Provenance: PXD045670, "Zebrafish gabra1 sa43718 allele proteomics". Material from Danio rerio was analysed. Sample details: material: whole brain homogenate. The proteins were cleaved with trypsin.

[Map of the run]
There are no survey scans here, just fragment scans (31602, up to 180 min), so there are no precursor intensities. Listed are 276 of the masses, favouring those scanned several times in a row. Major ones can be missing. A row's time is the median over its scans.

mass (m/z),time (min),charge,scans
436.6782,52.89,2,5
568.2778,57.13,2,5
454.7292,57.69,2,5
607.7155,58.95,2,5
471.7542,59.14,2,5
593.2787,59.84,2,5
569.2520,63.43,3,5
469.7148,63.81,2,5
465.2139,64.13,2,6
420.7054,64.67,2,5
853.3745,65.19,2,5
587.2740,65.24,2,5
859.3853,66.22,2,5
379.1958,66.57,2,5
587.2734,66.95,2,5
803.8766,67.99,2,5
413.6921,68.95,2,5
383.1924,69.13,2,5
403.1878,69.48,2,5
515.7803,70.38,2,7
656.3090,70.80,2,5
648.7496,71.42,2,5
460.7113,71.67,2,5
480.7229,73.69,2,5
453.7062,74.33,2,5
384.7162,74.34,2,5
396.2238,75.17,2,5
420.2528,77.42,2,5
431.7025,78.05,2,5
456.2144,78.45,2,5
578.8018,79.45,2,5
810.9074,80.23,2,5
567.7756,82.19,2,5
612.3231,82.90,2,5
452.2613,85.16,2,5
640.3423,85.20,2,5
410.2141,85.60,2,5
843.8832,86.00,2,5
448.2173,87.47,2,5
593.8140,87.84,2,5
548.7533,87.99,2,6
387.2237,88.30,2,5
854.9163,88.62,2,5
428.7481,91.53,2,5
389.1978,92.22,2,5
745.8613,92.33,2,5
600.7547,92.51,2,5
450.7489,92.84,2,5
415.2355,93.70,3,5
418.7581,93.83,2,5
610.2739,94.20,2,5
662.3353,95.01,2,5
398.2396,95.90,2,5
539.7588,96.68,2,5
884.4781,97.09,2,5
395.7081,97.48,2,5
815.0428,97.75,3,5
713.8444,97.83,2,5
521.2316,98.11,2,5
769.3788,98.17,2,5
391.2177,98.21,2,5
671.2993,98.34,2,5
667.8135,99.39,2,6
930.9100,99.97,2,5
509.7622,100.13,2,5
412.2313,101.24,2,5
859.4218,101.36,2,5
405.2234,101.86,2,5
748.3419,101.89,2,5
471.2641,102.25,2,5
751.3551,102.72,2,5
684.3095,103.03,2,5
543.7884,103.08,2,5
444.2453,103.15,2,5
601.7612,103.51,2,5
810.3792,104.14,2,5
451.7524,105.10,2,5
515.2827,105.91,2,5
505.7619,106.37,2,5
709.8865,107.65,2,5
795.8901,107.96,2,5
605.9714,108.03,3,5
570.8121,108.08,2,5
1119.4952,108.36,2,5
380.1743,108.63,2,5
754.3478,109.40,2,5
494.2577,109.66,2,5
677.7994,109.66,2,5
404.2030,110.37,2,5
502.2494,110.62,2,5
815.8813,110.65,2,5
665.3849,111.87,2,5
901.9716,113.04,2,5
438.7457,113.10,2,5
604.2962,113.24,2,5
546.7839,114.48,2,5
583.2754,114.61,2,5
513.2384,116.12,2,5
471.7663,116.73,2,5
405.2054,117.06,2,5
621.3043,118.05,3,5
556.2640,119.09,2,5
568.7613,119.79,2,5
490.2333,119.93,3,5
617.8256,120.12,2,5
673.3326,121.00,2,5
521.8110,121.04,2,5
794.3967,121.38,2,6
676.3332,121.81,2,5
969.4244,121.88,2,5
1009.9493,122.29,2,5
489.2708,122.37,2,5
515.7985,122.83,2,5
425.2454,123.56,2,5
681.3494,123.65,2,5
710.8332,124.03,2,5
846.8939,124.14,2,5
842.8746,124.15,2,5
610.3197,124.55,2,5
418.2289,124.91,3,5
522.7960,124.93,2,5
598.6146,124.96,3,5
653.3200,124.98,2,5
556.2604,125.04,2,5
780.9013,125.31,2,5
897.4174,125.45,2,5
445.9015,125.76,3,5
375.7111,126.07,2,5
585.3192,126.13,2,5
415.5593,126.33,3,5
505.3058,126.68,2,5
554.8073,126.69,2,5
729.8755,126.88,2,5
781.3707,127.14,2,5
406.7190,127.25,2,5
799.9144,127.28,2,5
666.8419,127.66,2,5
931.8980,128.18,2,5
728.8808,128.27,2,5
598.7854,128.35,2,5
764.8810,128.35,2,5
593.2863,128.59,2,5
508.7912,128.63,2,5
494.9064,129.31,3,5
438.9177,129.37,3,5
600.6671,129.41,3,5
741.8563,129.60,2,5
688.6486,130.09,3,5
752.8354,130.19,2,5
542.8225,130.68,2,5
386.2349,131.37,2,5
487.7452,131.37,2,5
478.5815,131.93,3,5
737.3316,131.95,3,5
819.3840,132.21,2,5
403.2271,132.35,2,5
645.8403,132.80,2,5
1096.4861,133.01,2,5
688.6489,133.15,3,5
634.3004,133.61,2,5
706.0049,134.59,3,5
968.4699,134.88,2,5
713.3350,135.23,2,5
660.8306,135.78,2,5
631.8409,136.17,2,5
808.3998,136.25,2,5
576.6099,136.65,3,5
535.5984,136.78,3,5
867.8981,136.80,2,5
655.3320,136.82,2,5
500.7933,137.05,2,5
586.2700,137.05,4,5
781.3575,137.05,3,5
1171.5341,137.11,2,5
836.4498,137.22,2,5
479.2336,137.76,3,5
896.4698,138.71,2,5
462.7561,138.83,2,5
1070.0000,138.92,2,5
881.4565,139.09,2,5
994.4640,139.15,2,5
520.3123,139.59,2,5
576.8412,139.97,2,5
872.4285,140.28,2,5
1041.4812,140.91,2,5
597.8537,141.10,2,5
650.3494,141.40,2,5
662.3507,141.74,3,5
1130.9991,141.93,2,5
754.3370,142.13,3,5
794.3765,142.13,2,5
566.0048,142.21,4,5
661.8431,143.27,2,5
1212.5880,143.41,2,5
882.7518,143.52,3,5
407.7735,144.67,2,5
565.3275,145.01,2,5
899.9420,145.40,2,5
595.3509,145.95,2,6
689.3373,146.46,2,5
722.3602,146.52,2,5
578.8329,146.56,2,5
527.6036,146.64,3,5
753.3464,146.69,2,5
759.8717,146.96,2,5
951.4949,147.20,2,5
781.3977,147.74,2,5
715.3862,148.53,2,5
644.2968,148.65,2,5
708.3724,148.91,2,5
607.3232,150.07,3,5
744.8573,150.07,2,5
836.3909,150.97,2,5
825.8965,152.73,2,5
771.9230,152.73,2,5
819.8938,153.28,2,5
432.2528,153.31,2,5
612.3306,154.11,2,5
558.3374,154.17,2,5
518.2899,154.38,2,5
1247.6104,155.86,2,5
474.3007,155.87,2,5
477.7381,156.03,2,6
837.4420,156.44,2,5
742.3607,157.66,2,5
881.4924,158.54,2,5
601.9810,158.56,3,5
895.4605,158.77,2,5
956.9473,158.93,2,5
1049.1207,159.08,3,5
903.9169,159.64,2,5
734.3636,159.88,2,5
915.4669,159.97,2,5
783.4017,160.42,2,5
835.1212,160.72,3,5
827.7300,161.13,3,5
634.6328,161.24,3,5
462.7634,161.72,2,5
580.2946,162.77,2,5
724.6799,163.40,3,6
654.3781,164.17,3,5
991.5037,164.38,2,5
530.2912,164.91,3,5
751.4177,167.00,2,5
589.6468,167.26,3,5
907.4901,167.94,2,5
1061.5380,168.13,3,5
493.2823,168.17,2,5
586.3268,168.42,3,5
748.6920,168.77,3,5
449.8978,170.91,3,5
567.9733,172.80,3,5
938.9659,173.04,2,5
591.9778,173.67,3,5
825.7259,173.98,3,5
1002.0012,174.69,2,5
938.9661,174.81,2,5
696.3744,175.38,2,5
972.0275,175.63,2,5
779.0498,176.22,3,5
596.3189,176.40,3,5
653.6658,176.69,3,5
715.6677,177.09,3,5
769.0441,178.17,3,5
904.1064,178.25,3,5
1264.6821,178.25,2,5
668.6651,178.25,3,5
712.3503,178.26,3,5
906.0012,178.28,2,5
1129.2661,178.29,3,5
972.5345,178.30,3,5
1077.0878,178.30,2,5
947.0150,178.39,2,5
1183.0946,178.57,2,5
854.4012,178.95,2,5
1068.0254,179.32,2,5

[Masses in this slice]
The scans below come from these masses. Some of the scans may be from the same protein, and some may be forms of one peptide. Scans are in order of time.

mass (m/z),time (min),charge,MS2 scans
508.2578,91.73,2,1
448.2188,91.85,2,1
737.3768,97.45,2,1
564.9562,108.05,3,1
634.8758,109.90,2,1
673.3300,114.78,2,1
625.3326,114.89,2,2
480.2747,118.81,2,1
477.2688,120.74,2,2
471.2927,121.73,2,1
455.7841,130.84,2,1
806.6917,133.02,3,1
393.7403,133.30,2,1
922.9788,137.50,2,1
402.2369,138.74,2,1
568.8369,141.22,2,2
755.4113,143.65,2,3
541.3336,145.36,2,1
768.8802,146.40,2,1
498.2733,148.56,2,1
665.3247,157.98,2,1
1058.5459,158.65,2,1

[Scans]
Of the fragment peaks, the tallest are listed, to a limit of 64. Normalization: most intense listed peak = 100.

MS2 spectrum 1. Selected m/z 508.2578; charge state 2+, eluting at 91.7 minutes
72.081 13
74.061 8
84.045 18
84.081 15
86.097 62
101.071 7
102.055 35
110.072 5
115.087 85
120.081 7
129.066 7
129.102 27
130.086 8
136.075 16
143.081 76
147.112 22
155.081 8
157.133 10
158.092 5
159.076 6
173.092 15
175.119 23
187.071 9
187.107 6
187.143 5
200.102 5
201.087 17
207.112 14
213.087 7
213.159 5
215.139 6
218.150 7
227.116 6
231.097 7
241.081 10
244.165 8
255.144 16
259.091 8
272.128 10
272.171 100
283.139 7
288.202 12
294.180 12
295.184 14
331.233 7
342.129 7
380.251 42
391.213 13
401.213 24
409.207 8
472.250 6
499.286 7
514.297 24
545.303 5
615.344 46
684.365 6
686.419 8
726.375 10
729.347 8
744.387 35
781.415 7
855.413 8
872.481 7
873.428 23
Plausible peptides:
1. AAEETLEPR (almost certain)
Source protein: Microtubule-associated protein (map2, A0A8M3AW90)
Ions assigned: 272.171 (y2); 115.087 (a2); 143.081 (b2); 86.097 (immonium L/I); 615.344 (y5); 744.387 (y6); 102.055 (immonium E); 401.213 (y3); 514.297 (y4); 175.119 (y1); 873.428 (y7); 84.045 (immonium E-18); 201.087 (internal AE); 255.144 (y2-17); 173.092 (internal AE-28); 726.375 (y6-18); 241.081 (internal EE-18); 259.091 (internal EE); 855.413 (y7-18); 74.061 (immonium T); 231.097 (internal ET); 213.087 (internal ET-18); 215.139 (internal TL); 187.143 (internal TL-28); 158.092 (y1-17)
Looks chimeric with: AAGEANAVLAK [z=2] - 147.112 (y1); 200.102 (b3); 218.150 (y2); 331.233 (y3); 686.419 (y7); 872.481 (y9)

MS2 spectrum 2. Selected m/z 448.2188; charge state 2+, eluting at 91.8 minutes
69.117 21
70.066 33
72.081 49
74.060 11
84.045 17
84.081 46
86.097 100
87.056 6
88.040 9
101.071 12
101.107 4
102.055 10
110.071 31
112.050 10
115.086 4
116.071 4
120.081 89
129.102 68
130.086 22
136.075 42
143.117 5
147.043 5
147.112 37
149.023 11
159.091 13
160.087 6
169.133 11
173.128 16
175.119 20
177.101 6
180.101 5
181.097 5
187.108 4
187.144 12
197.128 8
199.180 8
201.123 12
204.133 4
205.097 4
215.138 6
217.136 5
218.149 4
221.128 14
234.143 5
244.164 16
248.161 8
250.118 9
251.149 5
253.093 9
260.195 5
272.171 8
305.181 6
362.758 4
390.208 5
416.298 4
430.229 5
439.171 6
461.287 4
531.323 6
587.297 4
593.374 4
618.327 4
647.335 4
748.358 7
Plausible peptides:
1. FGDDWKK (highly likely)
Source protein: RNA helicase (ddx61, E7F1G8)
Ions assigned: 120.081 (immonium F); 129.102 (y1-18); 84.081 (immonium K-17); 147.112 (y1); 130.086 (y1-17); 159.091 (immonium W); 88.040 (immonium D); 748.358 (y6); 177.101 (a2); 101.107 (immonium K); 461.287 (y3); 205.097 (b2)

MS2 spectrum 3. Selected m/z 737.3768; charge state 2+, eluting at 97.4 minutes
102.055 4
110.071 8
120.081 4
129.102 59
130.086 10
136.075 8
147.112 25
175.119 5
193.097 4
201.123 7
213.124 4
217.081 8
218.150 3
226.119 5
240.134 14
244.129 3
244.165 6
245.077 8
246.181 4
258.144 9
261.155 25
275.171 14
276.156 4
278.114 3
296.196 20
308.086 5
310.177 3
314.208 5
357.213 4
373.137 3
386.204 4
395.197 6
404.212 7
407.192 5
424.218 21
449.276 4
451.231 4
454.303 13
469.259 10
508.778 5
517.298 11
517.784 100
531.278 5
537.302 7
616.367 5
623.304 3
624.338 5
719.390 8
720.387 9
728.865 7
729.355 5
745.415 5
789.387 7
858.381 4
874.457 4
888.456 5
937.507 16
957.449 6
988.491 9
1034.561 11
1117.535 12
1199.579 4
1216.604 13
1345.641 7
Plausible peptides:
1. KEVENEEVLEGAK (almost certain)
Source protein: Microtubule-associated protein (map2, A0A8M3AW90)
Ions assigned: 129.102 (y1-18); 147.112 (y1); 275.171 (y3); 240.134 (b2-18); 1216.604 (y11); 1117.535 (y10); 517.298 (y5); 130.086 (y1-17); 988.491 (y9); 258.144 (b2); 201.123 (y2-17); 1345.641 (y12); 404.212 (y4); 728.865 (precursor-17(2+)); 957.449 (b8); 616.367 (y6); 745.415 (y7); 858.381 (b7); 874.457 (y8); 357.213 (b3); 1199.579 (b10); 102.055 (immonium E); 386.204 (y4-18); 218.150 (y2); 373.137 (internal ENE)

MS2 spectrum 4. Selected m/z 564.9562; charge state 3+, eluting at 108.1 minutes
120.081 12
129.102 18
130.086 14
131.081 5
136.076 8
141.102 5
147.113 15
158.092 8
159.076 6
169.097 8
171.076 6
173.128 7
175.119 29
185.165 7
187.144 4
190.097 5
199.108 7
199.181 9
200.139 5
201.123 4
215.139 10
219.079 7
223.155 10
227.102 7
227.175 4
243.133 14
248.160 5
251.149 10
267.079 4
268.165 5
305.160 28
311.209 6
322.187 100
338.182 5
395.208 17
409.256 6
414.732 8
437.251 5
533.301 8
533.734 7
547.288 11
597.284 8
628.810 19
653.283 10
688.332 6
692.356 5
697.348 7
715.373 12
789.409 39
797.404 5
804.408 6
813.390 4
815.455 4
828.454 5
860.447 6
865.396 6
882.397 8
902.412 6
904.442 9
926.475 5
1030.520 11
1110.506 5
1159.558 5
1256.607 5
Plausible peptides:
1. VSIHPESDLPREGEK (almost certain)
Source protein: Cell adhesion molecule 3 isoform X1 (cadm3, A0AC58H5F7)
Ions assigned: 628.810 (y11(2+)); 129.102 (y1-18); 147.113 (y1); 130.086 (y1-17); 715.373 (y6); 1030.520 (y9); 169.097 (b2-18); 414.732 (y7(2+)); 697.348 (y12(2+)); 409.256 (a4); 865.396 (b8); 688.332 (y12-18(2+)); 828.454 (y7); 338.182 (internal SIH); 1256.607 (y11); 437.251 (b4); 797.404 (y14(2+)); 1159.558 (y10)

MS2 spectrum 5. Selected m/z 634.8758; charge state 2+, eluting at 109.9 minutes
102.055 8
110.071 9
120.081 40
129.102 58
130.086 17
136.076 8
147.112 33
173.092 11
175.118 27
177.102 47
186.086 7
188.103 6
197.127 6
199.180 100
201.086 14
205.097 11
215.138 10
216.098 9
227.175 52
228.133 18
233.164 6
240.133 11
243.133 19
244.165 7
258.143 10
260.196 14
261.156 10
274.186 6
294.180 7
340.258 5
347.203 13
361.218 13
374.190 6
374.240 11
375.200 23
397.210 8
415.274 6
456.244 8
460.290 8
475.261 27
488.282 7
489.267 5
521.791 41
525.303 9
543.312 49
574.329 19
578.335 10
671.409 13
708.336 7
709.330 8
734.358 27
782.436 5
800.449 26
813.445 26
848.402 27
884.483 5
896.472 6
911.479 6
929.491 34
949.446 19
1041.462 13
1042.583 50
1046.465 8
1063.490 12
Plausible peptides:
1. LILEEKPVAEK (almost certain)
Source protein: Microtubule-associated protein (map2, A0A8M3AW90)
Ions assigned: 199.180 (a2); 129.102 (y1-18); 227.175 (b2); 1042.583 (y9); 543.312 (y5); 521.791 (y9(2+)); 929.491 (y8); 147.112 (y1); 800.449 (y7); 243.133 (internal LE); 130.086 (y1-17); 201.086 (internal AE); 671.409 (y6); 173.092 (internal AE-28); 215.138 (internal LE-28); 258.143 (y2-18); 578.335 (y10(2+)); 525.303 (y5-18); 102.055 (immonium E); 456.244 (y8-18(2+)); 397.210 (internal PVAE); 197.127 (internal PV); 911.479 (y8-18); 782.436 (y7-18); 340.258 (b3)

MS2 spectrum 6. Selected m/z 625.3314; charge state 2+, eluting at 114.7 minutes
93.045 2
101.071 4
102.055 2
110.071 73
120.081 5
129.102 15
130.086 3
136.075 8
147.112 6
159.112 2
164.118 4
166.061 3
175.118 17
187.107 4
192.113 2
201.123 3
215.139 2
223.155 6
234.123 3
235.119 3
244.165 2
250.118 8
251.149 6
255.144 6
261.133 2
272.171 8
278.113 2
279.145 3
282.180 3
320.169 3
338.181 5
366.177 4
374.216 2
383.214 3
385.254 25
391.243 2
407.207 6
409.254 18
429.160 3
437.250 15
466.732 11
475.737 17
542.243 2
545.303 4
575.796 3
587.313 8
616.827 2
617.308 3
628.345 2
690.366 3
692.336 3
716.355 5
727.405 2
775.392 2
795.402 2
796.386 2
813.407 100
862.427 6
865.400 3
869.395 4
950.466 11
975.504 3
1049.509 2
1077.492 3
Compared with scan 4, this peptide measures about 443.20 Da lighter. Shared peaks include scan 4's b4 and b8. Shifted by that mass: scan 4's y6 to 272.171 (y2 here), y7 to 385.254 (y3 here), y9 to 587.313 (y5 here), y10 to 716.355 (y6 here), y11 to 813.407 (y7 here).
Plausible peptides:
1. VSIHPESDLPR (almost certain)
Source protein: Cell adhesion molecule 3 isoform X1 (cadm3, A0AC58H5F7)
Ions assigned: 813.407 (y7); 110.071 (immonium H); 385.254 (y3); 409.254 (a4); 475.737 (y8(2+)); 175.118 (y1); 437.250 (b4); 950.466 (y8); 466.732 (y8-18(2+)); 587.313 (y5); 272.171 (y2); 407.207 (y7(2+)); 223.155 (internal IH-28); 255.144 (y2-17); 251.149 (internal IH); 716.355 (y6); 338.181 (internal SIH); 187.107 (b2); 282.180 (b3-18); 865.400 (b8); 320.169 (internal SIH-18); 429.160 (internal PESD); 575.796 (y10(2+)); 235.119 (internal HP); 201.123 (internal SI); 102.055 (immonium E); 159.112 (a2); 795.402 (y7-18); 542.243 (internal PESDL); 796.386 (y7-17)

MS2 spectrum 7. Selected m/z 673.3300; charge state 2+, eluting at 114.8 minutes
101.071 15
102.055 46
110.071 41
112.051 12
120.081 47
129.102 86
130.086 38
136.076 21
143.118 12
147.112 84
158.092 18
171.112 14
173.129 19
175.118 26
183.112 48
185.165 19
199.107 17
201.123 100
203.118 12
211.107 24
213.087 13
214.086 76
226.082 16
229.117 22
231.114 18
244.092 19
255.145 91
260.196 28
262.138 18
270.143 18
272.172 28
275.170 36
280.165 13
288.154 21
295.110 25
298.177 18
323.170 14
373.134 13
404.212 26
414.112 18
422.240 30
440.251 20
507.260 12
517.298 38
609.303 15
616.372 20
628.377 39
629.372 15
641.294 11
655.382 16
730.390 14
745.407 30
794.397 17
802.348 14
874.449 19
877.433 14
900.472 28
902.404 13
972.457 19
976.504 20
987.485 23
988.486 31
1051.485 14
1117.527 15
Relative to scan 3, this peptide measures about 128.09 Da lighter. Recurring here: scan 3's y3, y4, y5, y6, y7, y8, y9 and y10. Moved by the same mass: scan 3's b3 to 229.117 (b2 here).
Plausible peptides:
1. EVENEEVLEGAK (almost certain)
Source protein: Microtubule-associated protein (map2, A0A8M3AW90)
Ions assigned: 201.123 (a2); 129.102 (y1-18); 147.112 (y1); 102.055 (a1); 130.086 (y1-17); 517.298 (y5); 275.170 (y3); 988.486 (y9); 745.407 (y7); 404.212 (y4); 211.107 (b2-18); 229.117 (b2); 616.372 (y6); 874.449 (y8); 1117.527 (y10); 373.134 (internal ENE)

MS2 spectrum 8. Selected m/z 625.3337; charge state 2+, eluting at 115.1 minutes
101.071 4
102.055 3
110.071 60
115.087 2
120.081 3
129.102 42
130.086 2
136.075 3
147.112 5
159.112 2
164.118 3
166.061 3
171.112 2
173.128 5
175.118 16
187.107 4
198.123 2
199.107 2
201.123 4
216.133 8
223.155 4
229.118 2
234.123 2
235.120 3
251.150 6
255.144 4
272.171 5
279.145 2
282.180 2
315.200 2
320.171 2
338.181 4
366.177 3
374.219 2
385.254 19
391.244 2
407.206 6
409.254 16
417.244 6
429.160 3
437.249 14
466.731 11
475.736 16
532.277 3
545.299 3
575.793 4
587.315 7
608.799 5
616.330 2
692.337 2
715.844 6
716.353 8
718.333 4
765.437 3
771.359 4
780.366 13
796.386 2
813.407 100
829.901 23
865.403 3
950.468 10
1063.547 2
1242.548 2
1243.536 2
The same precursor as scan 6 and at about the same time. Recurring here: that scan's y3, y5, y6, y7, y7(2+), y8, y8(2+) and y10(2+).
Plausible peptides:
1. VSIHPESDLPR (almost certain)
Source protein: Cell adhesion molecule 3 isoform X1 (cadm3, A0AC58H5F7)
Ions assigned: 813.407 (y7); 110.071 (immonium H); 385.254 (y3); 175.118 (y1); 409.254 (a4); 475.736 (y8(2+)); 437.249 (b4); 466.731 (y8-18(2+)); 950.468 (y8); 716.353 (y6); 587.315 (y5); 407.206 (y7(2+)); 251.150 (internal IH); 272.171 (y2); 173.128 (internal SI-28); 255.144 (y2-17); 223.155 (internal IH-28); 575.793 (y10(2+)); 338.181 (internal SIH); 187.107 (b2); 201.123 (internal SI); 865.403 (b8); 429.160 (internal PESD); 102.055 (immonium E); 235.120 (internal HP); 532.277 (y9(2+)); 282.180 (b3-18); 796.386 (y7-17); 320.171 (internal SIH-18); 159.112 (a2); 229.118 (internal DL); 1063.547 (y9)

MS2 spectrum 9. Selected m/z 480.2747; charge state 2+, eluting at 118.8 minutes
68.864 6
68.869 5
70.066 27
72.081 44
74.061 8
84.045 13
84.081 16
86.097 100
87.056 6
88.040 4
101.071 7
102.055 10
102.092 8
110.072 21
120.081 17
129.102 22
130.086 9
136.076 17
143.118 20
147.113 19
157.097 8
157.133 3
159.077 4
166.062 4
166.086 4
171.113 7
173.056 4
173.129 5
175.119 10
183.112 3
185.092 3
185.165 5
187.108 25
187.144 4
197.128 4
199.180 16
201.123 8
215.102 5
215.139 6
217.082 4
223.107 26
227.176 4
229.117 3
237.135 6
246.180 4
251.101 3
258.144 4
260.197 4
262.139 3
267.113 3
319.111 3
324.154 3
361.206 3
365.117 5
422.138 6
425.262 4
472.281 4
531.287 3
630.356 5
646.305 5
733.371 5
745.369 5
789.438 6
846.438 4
Plausible peptides:
1. AVAESLLEK (about even)
2. LLASDVDVK (less likely)
Source protein: Rho guanine nucleotide exchange factor 1 isoform X1 (arhgef1, A0A8M9P7X5), if the peptide is right
Ions assigned (first sequence): 86.097 (immonium L/I); 72.081 (immonium V); 129.102 (y1-18); 143.118 (a2); 147.113 (y1); 84.081 (immonium K-17); 84.045 (immonium E-18); 102.055 (immonium E); 130.086 (y1-17); 171.113 (b2); 789.438 (y7); 258.144 (y2-18)

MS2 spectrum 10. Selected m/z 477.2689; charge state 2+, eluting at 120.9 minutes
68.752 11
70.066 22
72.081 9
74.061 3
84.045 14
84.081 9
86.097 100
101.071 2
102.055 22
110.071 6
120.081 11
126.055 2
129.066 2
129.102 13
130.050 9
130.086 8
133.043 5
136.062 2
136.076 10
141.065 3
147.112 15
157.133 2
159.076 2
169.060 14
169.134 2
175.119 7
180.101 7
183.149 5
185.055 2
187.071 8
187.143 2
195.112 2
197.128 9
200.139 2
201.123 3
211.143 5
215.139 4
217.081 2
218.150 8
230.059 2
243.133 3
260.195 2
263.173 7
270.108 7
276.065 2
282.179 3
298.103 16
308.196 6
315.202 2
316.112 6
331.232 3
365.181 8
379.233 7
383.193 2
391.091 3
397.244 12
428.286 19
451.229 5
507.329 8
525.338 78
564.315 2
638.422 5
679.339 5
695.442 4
Plausible peptides:
1. EGELPPLAK (almost certain)
Source protein: Cell adhesion molecule 3 isoform X1 (cadm3, A0AC58H5F7)
Ions assigned: 86.097 (immonium L/I); 525.338 (y5); 70.066 (immonium P); 102.055 (a1); 428.286 (y4); 298.103 (b3-18); 147.112 (y1); 169.060 (b2-18); 84.045 (immonium E-18); 129.102 (y1-18); 84.081 (immonium K-17); 218.150 (y2); 187.071 (b2); 130.086 (y1-17); 379.233 (internal PPLA); 263.173 (y5(2+)); 308.196 (internal LPP); 316.112 (b3); 638.422 (y6); 211.143 (internal LP); 183.149 (internal LP-28); 215.139 (internal EL-28); 201.123 (y2-17); 331.232 (y3); 282.179 (internal PLA); 243.133 (internal EL); 200.139 (y2-18); 159.076 (a2); 195.112 (internal PP)

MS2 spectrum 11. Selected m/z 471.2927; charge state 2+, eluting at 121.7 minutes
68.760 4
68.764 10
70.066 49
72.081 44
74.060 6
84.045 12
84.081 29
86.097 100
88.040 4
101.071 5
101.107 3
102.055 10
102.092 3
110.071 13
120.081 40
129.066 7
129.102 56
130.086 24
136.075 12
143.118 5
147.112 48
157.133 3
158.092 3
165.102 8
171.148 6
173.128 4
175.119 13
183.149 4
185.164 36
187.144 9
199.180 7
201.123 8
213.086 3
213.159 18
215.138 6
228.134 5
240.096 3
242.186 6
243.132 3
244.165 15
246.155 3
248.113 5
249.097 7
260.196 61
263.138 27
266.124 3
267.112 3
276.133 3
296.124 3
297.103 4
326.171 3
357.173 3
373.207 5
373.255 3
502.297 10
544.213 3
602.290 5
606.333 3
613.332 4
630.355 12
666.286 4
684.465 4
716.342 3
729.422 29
Plausible peptides:
1. LVVQEVVR (almost certain)
Source protein: Envoplakin a (evpla, F1Q4X8)
Ions assigned: 86.097 (immonium L/I); 72.081 (immonium V); 185.164 (a2); 729.422 (y6); 213.159 (b2); 175.119 (y1); 84.045 (immonium E-18); 630.355 (y5); 502.297 (y4); 102.055 (immonium E); 101.071 (immonium Q); 613.332 (y5-17); 373.255 (y3); 158.092 (y1-17)

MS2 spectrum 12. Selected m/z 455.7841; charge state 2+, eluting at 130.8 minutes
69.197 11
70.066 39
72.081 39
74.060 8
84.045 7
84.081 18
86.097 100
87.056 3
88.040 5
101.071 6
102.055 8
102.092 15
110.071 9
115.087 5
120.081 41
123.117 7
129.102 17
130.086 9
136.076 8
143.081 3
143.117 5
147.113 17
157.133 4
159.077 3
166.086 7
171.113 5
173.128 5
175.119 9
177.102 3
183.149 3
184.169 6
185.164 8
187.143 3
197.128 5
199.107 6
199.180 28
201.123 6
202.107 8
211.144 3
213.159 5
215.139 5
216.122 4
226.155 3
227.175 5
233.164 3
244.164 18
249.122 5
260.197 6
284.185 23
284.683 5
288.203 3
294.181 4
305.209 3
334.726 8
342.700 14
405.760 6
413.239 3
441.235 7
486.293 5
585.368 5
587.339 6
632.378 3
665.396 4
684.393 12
Plausible peptides:
1. LIPTLEPK (almost certain)
Source protein: Envoplakin a (evpla, F1Q4X8)
Ions assigned: 86.097 (immonium L/I); 70.066 (immonium P); 199.180 (a2); 244.164 (y2); 84.081 (immonium K-17); 147.113 (y1); 129.102 (y1-18); 342.700 (y6(2+)); 684.393 (y6); 130.086 (y1-17); 74.060 (immonium T); 102.055 (immonium E); 84.045 (immonium E-18); 441.235 (internal PTLE); 587.339 (y5); 486.293 (y4); 227.175 (b2); 226.155 (y2-18)

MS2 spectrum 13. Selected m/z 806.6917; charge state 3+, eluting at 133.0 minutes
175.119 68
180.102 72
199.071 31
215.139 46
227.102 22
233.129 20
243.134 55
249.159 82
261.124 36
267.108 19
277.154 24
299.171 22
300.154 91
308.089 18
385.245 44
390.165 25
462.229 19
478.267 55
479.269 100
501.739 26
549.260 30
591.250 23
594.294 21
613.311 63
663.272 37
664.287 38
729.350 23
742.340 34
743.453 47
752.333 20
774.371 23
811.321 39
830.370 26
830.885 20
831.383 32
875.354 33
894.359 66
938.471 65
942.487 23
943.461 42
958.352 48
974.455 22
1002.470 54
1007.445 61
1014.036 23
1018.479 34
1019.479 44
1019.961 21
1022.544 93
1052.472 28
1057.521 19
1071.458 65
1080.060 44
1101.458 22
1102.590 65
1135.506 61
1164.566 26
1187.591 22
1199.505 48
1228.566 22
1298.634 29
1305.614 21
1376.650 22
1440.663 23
Plausible peptides:
1. ESVPDSPHEPDPEPYEPM(+15.99)PPR (highly likely)
Source protein: Serine/threonine-protein phosphatase 1 regulatory subunit 10 isoform X1 (ppp1r10, A0AC58HX97)
Ions assigned: 175.119 (y1); 938.471 (y8-64); 613.311 (y5); 1002.470 (y8); 199.071 (b2-18); 501.739 (y8(2+)); 1164.566 (y10-64); 1228.566 (y10); 1376.650 (y12-64)

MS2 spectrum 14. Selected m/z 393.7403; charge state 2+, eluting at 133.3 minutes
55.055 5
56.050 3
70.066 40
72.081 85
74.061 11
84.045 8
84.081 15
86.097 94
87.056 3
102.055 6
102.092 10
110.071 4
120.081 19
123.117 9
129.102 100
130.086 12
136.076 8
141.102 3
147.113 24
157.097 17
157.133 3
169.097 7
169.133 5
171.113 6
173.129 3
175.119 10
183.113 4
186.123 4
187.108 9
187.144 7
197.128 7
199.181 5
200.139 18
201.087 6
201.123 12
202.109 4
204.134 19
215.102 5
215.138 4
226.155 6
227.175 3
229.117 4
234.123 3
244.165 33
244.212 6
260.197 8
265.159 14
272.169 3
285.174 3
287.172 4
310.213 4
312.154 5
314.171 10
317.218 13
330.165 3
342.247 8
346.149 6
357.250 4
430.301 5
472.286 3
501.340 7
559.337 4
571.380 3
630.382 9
Plausible peptides:
1. GVEALLGK (almost certain)
Source protein: Serine/threonine-protein phosphatase 1 regulatory subunit 10 isoform X1 (ppp1r10, A0AC58HX97)
Ions assigned: 129.102 (a2); 86.097 (immonium L/I); 72.081 (immonium V); 147.113 (y1); 204.134 (y2); 157.097 (b2); 84.081 (immonium K-17); 317.218 (y3); 130.086 (y1-17); 201.123 (internal VE-28); 314.171 (internal EAL); 187.108 (y2-17); 630.382 (y6); 84.045 (immonium E-18); 501.340 (y5); 171.113 (internal LG); 102.055 (immonium E); 201.087 (internal EA); 430.301 (y4); 199.181 (internal LL-28); 229.117 (internal VE); 186.123 (y2-18); 227.175 (internal LL)

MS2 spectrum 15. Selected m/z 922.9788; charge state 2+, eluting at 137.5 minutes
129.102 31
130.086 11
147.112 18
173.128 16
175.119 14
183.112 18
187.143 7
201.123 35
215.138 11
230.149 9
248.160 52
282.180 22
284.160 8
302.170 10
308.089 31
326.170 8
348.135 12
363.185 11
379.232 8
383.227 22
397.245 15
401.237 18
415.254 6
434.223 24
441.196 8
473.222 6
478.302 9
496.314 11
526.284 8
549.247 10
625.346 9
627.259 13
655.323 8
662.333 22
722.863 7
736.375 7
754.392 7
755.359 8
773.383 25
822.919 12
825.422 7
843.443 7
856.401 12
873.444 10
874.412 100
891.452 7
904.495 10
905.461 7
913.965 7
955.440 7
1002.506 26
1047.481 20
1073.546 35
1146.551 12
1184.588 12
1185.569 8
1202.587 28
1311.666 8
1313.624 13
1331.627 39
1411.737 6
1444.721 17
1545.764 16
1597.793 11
Plausible peptides:
1. VTVTLEEAKPDLDADTK (almost certain)
Source protein: Microtubule-associated protein (map2, A0A8M3AW90)
Ions assigned: 874.412 (y8); 248.160 (y2); 1331.627 (y12); 201.123 (b2); 1073.546 (y10); 129.102 (y1-18); 1202.587 (y11); 1002.506 (y9); 773.383 (y14(2+)); 434.223 (y4); 662.333 (y6); 383.227 (b4-18); 282.180 (b3-18); 183.112 (b2-18); 147.112 (y1); 401.237 (b4); 1444.721 (y13); 173.128 (a2); 1545.764 (y14); 627.259 (internal PDLDAD); 1313.624 (y12-18); 822.919 (y15(2+)); 856.401 (y8-18); 363.185 (y3); 130.086 (y1-17); 496.314 (b5-18); 1597.793 (b15); 215.138 (internal TL); 549.247 (y5); 873.444 (y16(2+)); 302.170 (internal TVT); 230.149 (y2-18); 526.284 (b10-17(2+)); 284.160 (internal TVT-18); 1185.569 (y11-17); 326.170 (internal PDL); 441.196 (internal PDLD); 754.392 (b7-18); 843.443 (b8); 913.965 (precursor-18(2+)); 187.143 (internal TL-28); 722.863 (y13(2+)); 473.222 (internal TLEE); 1411.737 (b13); 415.254 (internal TVTL)

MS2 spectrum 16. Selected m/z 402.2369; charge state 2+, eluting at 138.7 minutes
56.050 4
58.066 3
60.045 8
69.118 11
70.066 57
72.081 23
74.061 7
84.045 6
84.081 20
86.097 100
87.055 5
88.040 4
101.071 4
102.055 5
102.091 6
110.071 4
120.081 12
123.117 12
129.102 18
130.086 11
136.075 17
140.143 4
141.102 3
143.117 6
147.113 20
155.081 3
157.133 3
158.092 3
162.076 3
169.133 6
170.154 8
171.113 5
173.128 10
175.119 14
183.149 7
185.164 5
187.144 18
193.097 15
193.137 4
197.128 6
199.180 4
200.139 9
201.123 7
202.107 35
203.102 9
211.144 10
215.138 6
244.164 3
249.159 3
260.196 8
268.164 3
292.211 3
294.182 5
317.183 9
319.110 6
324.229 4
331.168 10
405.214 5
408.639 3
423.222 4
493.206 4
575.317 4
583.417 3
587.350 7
Plausible peptides:
1. LGPIEFK (highly likely)
Source protein: Zinc finger protein neuro-d4 isoform X1 (dpf1, A0AC58HB97)
Ions assigned: 86.097 (immonium L/I); 70.066 (immonium P); 147.113 (y1); 84.081 (immonium K-17); 129.102 (y1-18); 120.081 (immonium F); 130.086 (y1-17); 317.183 (y5(2+)); 143.117 (a2); 84.045 (immonium E-18); 171.113 (b2); 294.182 (y2); 102.055 (immonium E); 405.214 (y3-18); 423.222 (y3); 268.164 (b3)

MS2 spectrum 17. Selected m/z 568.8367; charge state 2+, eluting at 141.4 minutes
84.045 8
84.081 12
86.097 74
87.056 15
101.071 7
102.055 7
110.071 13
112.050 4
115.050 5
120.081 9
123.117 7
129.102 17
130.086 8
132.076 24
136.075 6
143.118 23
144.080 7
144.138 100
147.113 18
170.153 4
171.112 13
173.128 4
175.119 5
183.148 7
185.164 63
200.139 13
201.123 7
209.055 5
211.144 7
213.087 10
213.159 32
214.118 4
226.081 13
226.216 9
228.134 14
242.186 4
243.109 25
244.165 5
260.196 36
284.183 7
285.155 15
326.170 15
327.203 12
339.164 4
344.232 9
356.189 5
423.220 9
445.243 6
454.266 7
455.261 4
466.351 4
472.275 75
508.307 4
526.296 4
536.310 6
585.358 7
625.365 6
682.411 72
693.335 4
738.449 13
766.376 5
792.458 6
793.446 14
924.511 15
Plausible peptides:
1. VLNQPLPDLK (almost certain)
Source protein: Microtubule-associated protein (map2, A0A8M3AW90)
Ions assigned: 472.275 (y4); 86.097 (immonium L/I); 682.411 (y6); 185.164 (a2); 260.196 (y2); 213.159 (b2); 243.109 (internal NQ); 147.113 (y1); 129.102 (y1-18); 87.056 (immonium N); 924.511 (y8); 326.170 (internal LPD); 793.446 (y7-17); 228.134 (internal LN); 200.139 (internal LN-28); 84.081 (immonium K-17); 327.203 (b3); 213.087 (internal PD); 423.220 (internal PLPD); 84.045 (immonium Q-17); 130.086 (y1-17); 101.071 (immonium Q); 454.266 (y4-18); 585.358 (y5); 211.144 (internal PL); 183.148 (internal PL-28); 536.310 (internal PLPDL); 792.458 (y7-18); 356.189 (internal LNQ); 455.261 (b4); 242.186 (y2-18)

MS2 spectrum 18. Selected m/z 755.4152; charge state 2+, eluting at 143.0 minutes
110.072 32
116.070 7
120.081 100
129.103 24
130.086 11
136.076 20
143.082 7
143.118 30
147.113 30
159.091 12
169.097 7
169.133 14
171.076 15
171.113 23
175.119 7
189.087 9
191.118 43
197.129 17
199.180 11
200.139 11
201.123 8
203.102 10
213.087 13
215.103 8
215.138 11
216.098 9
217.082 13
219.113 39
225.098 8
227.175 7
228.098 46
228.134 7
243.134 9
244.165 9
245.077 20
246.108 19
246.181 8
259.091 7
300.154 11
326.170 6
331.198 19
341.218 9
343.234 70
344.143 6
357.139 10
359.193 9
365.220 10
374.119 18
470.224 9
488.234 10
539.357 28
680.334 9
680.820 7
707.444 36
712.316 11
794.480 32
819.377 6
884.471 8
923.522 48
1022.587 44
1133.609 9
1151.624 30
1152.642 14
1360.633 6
Plausible peptides:
1. STGLEVESPAPVPVK (almost certain)
Source protein: Serine/threonine-protein phosphatase 1 regulatory subunit 10 isoform X1 (ppp1r10, A0AC58HX97)
Ions assigned: 343.234 (y3); 923.522 (y9); 228.098 (b3-18); 1022.587 (y10); 707.444 (y7); 794.480 (y8); 147.113 (y1); 1151.624 (y11); 539.357 (y5); 129.103 (y1-18); 331.198 (a4); 246.108 (b3); 171.076 (b2-18); 130.086 (y1-17); 300.154 (internal GLE); 365.220 (internal PAPV); 488.234 (b5); 470.224 (b5-18); 359.193 (b4); 1133.609 (y11-18); 189.087 (b2); 246.181 (y2)

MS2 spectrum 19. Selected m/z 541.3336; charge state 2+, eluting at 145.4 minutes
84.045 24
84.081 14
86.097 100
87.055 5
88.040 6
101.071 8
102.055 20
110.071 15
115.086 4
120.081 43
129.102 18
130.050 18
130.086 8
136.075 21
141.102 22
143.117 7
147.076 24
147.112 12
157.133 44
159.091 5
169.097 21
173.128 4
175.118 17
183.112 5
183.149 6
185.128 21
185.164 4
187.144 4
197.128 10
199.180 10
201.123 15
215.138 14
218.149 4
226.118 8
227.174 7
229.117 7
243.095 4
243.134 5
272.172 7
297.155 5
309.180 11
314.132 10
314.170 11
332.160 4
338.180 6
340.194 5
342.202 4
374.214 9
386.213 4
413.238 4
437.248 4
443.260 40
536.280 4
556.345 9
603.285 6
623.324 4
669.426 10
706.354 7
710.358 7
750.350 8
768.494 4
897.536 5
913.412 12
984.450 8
Plausible peptides:
1. AIEVILPQAK (almost certain)
Source protein: Microtubule-associated protein (map2, A0A8M3AW90)
Ions assigned: 86.097 (immonium L/I); 157.133 (a2); 443.260 (y4); 84.045 (immonium E-18); 185.128 (b2); 102.055 (immonium E); 129.102 (y1-18); 201.123 (y2-17); 84.081 (immonium K-17); 147.112 (y1); 314.170 (b3); 669.426 (y6); 556.345 (y5); 130.086 (y1-17); 101.071 (immonium Q); 897.536 (y8); 297.155 (internal PQA); 218.149 (y2); 413.238 (b4); 768.494 (y7); 342.202 (internal IEV)

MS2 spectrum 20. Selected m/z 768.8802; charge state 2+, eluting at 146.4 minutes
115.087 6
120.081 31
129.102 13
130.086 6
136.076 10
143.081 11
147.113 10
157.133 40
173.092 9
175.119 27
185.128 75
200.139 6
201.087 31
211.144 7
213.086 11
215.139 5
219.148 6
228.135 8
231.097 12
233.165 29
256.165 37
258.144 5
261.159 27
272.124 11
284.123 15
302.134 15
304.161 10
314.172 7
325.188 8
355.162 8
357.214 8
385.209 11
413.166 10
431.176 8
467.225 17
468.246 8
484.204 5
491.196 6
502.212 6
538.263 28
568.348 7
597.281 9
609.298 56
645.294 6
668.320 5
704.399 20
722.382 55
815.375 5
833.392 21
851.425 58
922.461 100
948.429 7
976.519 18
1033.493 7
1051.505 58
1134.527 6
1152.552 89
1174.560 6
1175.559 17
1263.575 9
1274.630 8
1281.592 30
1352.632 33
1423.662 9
Plausible peptides:
1. LAAETEAEIAAYER (almost certain)
Source protein: Microtubule-associated protein (map2, A0A8M3AW90)
Ions assigned: 922.461 (y8); 1152.552 (y10); 185.128 (b2); 1051.505 (y9); 851.425 (y7); 609.298 (y5); 722.382 (y6); 157.133 (a2); 256.165 (b3); 1352.632 (y12); 201.087 (internal AE); 1281.592 (y11); 538.263 (y4); 175.119 (y1); 467.225 (y3); 284.123 (internal AET-18); 302.134 (internal AET); 231.097 (internal ET); 272.124 (internal AAE); 385.209 (b4); 213.086 (internal ET-18); 143.081 (internal AA); 136.076 (immonium Y); 304.161 (y2); 1263.575 (y11-18); 173.092 (internal AE-28); 1423.662 (y13); 431.176 (internal AETE); 357.214 (a4); 468.246 (b5-18); 1033.493 (y9-18); 314.172 (internal AEI); 115.087 (internal AA-28); 668.320 (b7-18); 815.375 (b8)

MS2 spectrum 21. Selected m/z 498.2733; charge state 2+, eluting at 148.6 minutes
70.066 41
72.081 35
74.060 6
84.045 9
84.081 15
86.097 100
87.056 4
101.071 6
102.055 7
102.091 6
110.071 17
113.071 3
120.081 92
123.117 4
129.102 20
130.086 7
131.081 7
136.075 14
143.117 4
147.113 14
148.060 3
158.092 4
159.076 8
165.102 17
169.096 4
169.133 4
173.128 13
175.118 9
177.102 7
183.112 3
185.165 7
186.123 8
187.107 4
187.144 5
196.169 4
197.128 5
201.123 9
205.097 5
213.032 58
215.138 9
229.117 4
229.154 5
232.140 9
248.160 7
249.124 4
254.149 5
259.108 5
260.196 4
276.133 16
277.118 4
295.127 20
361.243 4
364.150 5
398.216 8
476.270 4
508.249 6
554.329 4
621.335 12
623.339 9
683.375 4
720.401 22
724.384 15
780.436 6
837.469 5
Plausible peptides:
1. FQVIFEGR (more likely than not)
Source protein: MAM and LDL-receptor class A domain-containing protein 1 isoform X1 (wu:fb63a08, A0AC58HW96), if the peptide is right
Ions assigned: 86.097 (immonium L/I); 120.081 (immonium F); 72.081 (immonium V); 720.401 (y6); 276.133 (b2); 621.335 (y5); 84.045 (immonium E-18); 232.140 (y2); 175.118 (y1); 102.055 (immonium E); 508.249 (y4); 101.071 (immonium Q); 259.108 (b2-17); 158.092 (y1-17)

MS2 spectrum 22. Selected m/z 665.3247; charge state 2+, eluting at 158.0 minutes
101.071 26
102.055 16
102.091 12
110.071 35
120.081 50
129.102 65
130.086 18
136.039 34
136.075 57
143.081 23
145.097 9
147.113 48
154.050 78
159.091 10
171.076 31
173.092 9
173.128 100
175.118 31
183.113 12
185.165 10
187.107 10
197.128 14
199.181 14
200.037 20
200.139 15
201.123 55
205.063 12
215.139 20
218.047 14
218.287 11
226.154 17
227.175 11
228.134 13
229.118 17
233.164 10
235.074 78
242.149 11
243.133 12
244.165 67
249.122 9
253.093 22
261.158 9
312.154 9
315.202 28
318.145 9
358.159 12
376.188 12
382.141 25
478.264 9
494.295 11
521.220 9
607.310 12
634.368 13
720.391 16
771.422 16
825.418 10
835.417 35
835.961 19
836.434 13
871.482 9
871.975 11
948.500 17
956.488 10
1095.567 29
Plausible peptides:
1. SM(+15.99)FLDIEYAPK (almost certain)
Source protein: Neural cell adhesion molecule 2 isoform X1 (zgc:152904, A0AC58JFJ5)
Ions assigned: 235.074 (b2); 244.165 (y2); 129.102 (y1-18); 136.075 (immonium Y); 120.081 (immonium F); 147.113 (y1); 835.417 (y7); 171.076 (b2-64); 1095.567 (y9); 315.202 (y3); 382.141 (b3); 130.086 (y1-17); 226.154 (y2-18); 948.500 (y8); 102.055 (immonium E); 720.391 (y6); 607.310 (y5); 376.188 (internal FLD); 358.159 (internal DIE); 318.145 (b3-64); 478.264 (y4); 521.220 (internal DIEY)

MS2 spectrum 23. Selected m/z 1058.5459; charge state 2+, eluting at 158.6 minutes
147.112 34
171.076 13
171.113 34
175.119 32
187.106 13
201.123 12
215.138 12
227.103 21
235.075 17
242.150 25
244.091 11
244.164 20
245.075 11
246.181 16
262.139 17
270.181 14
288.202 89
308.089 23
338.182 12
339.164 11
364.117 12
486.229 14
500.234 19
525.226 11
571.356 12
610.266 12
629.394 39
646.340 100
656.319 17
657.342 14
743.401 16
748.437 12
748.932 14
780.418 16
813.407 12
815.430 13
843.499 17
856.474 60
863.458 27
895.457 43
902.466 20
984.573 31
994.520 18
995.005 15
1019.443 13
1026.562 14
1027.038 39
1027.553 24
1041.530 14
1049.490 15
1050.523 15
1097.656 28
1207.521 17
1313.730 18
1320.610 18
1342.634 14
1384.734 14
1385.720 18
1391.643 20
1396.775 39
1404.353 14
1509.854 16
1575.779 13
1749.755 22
Plausible peptides:
1. GIEDQLM(+15.99)TDIKPIPSSIDK (almost certain)
Source protein: RNA helicase (ddx61, E7F1G8)
Ions assigned: 646.340 (y6); 856.474 (y8); 1396.775 (y13-64); 147.112 (y1); 171.113 (b2); 984.573 (y9); 1097.656 (y10); 500.234 (internal PSSID); 1313.730 (y12); 656.319 (b6); 262.139 (y2); 1509.854 (y14-64); 1019.443 (b9); 364.117 (internal M(+15.99)TD); 525.226 (b5-18)

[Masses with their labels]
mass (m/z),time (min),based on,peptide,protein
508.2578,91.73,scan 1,AAEETLEPR,map2
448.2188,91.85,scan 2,FGDDWKK,ddx61
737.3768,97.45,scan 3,KEVENEEVLEGAK,map2
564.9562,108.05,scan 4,VSIHPESDLPREGEK,cadm3
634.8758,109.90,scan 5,LILEEKPVAEK,map2
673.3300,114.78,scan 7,EVENEEVLEGAK,map2
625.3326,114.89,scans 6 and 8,VSIHPESDLPR,cadm3
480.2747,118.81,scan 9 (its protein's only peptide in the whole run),AVAESLLEK (only a guess),"arhgef1, if the peptide is right (rests on one peptide)"
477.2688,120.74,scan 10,EGELPPLAK,cadm3
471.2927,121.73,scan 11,LVVQEVVR,evpla
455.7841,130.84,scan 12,LIPTLEPK,evpla
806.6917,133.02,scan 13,ESVPDSPHEPDPEPYEPM(+15.99)PPR,ppp1r10
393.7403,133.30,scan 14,GVEALLGK,ppp1r10
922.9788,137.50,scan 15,VTVTLEEAKPDLDADTK,map2
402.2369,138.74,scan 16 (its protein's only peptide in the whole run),LGPIEFK,dpf1 (rests on one peptide)
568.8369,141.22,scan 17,VLNQPLPDLK,map2
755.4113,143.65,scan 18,STGLEVESPAPVPVK,ppp1r10
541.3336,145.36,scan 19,AIEVILPQAK,map2
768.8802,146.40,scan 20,LAAETEAEIAAYER,map2
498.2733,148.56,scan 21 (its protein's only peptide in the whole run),FQVIFEGR (uncertain),"wu:fb63a08, if the peptide is right (rests on one peptide)"
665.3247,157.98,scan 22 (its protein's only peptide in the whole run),SM(+15.99)FLDIEYAPK,Neural cell adhesion molecule 2 isoform X1 (A0AC58JFJ5) (rests on one peptide)
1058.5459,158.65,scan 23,GIEDQLM(+15.99)TDIKPIPSSIDK,ddx61

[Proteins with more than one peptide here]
- Scans 1, 3, 5, 7, 15, 17, 19 and 20: 8 peptides of Microtubule-associated protein (map2, A0A8M3AW90). These scans cover residues 754-763, 830-860, 1034-1044, 1062-1083 and 1545-1554 of its 1741 residues.
- Scans 2 and 23: 2 peptides of RNA helicase (ddx61, E7F1G8). These scans cover residues 60-66 and 440-458 of its 483 residues.
- Scans 4, 6, 8 and 10: 3 peptides of Cell adhesion molecule 3 isoform X1 (cadm3, A0AC58H5F7). These scans cover residues 249-263 and 285-293 of its 536 residues.
- Scans 11 and 12: 2 peptides of Envoplakin a (evpla, F1Q4X8). These scans cover residues 1104-1111 and 1348-1355 of its 1975 residues.
- Scans 13, 14 and 18: 3 peptides of Serine/threonine-protein phosphatase 1 regulatory subunit 10 isoform X1 (ppp1r10, A0AC58HX97). These scans cover residues 14-21, 199-213 and 488-508 of its 794 residues.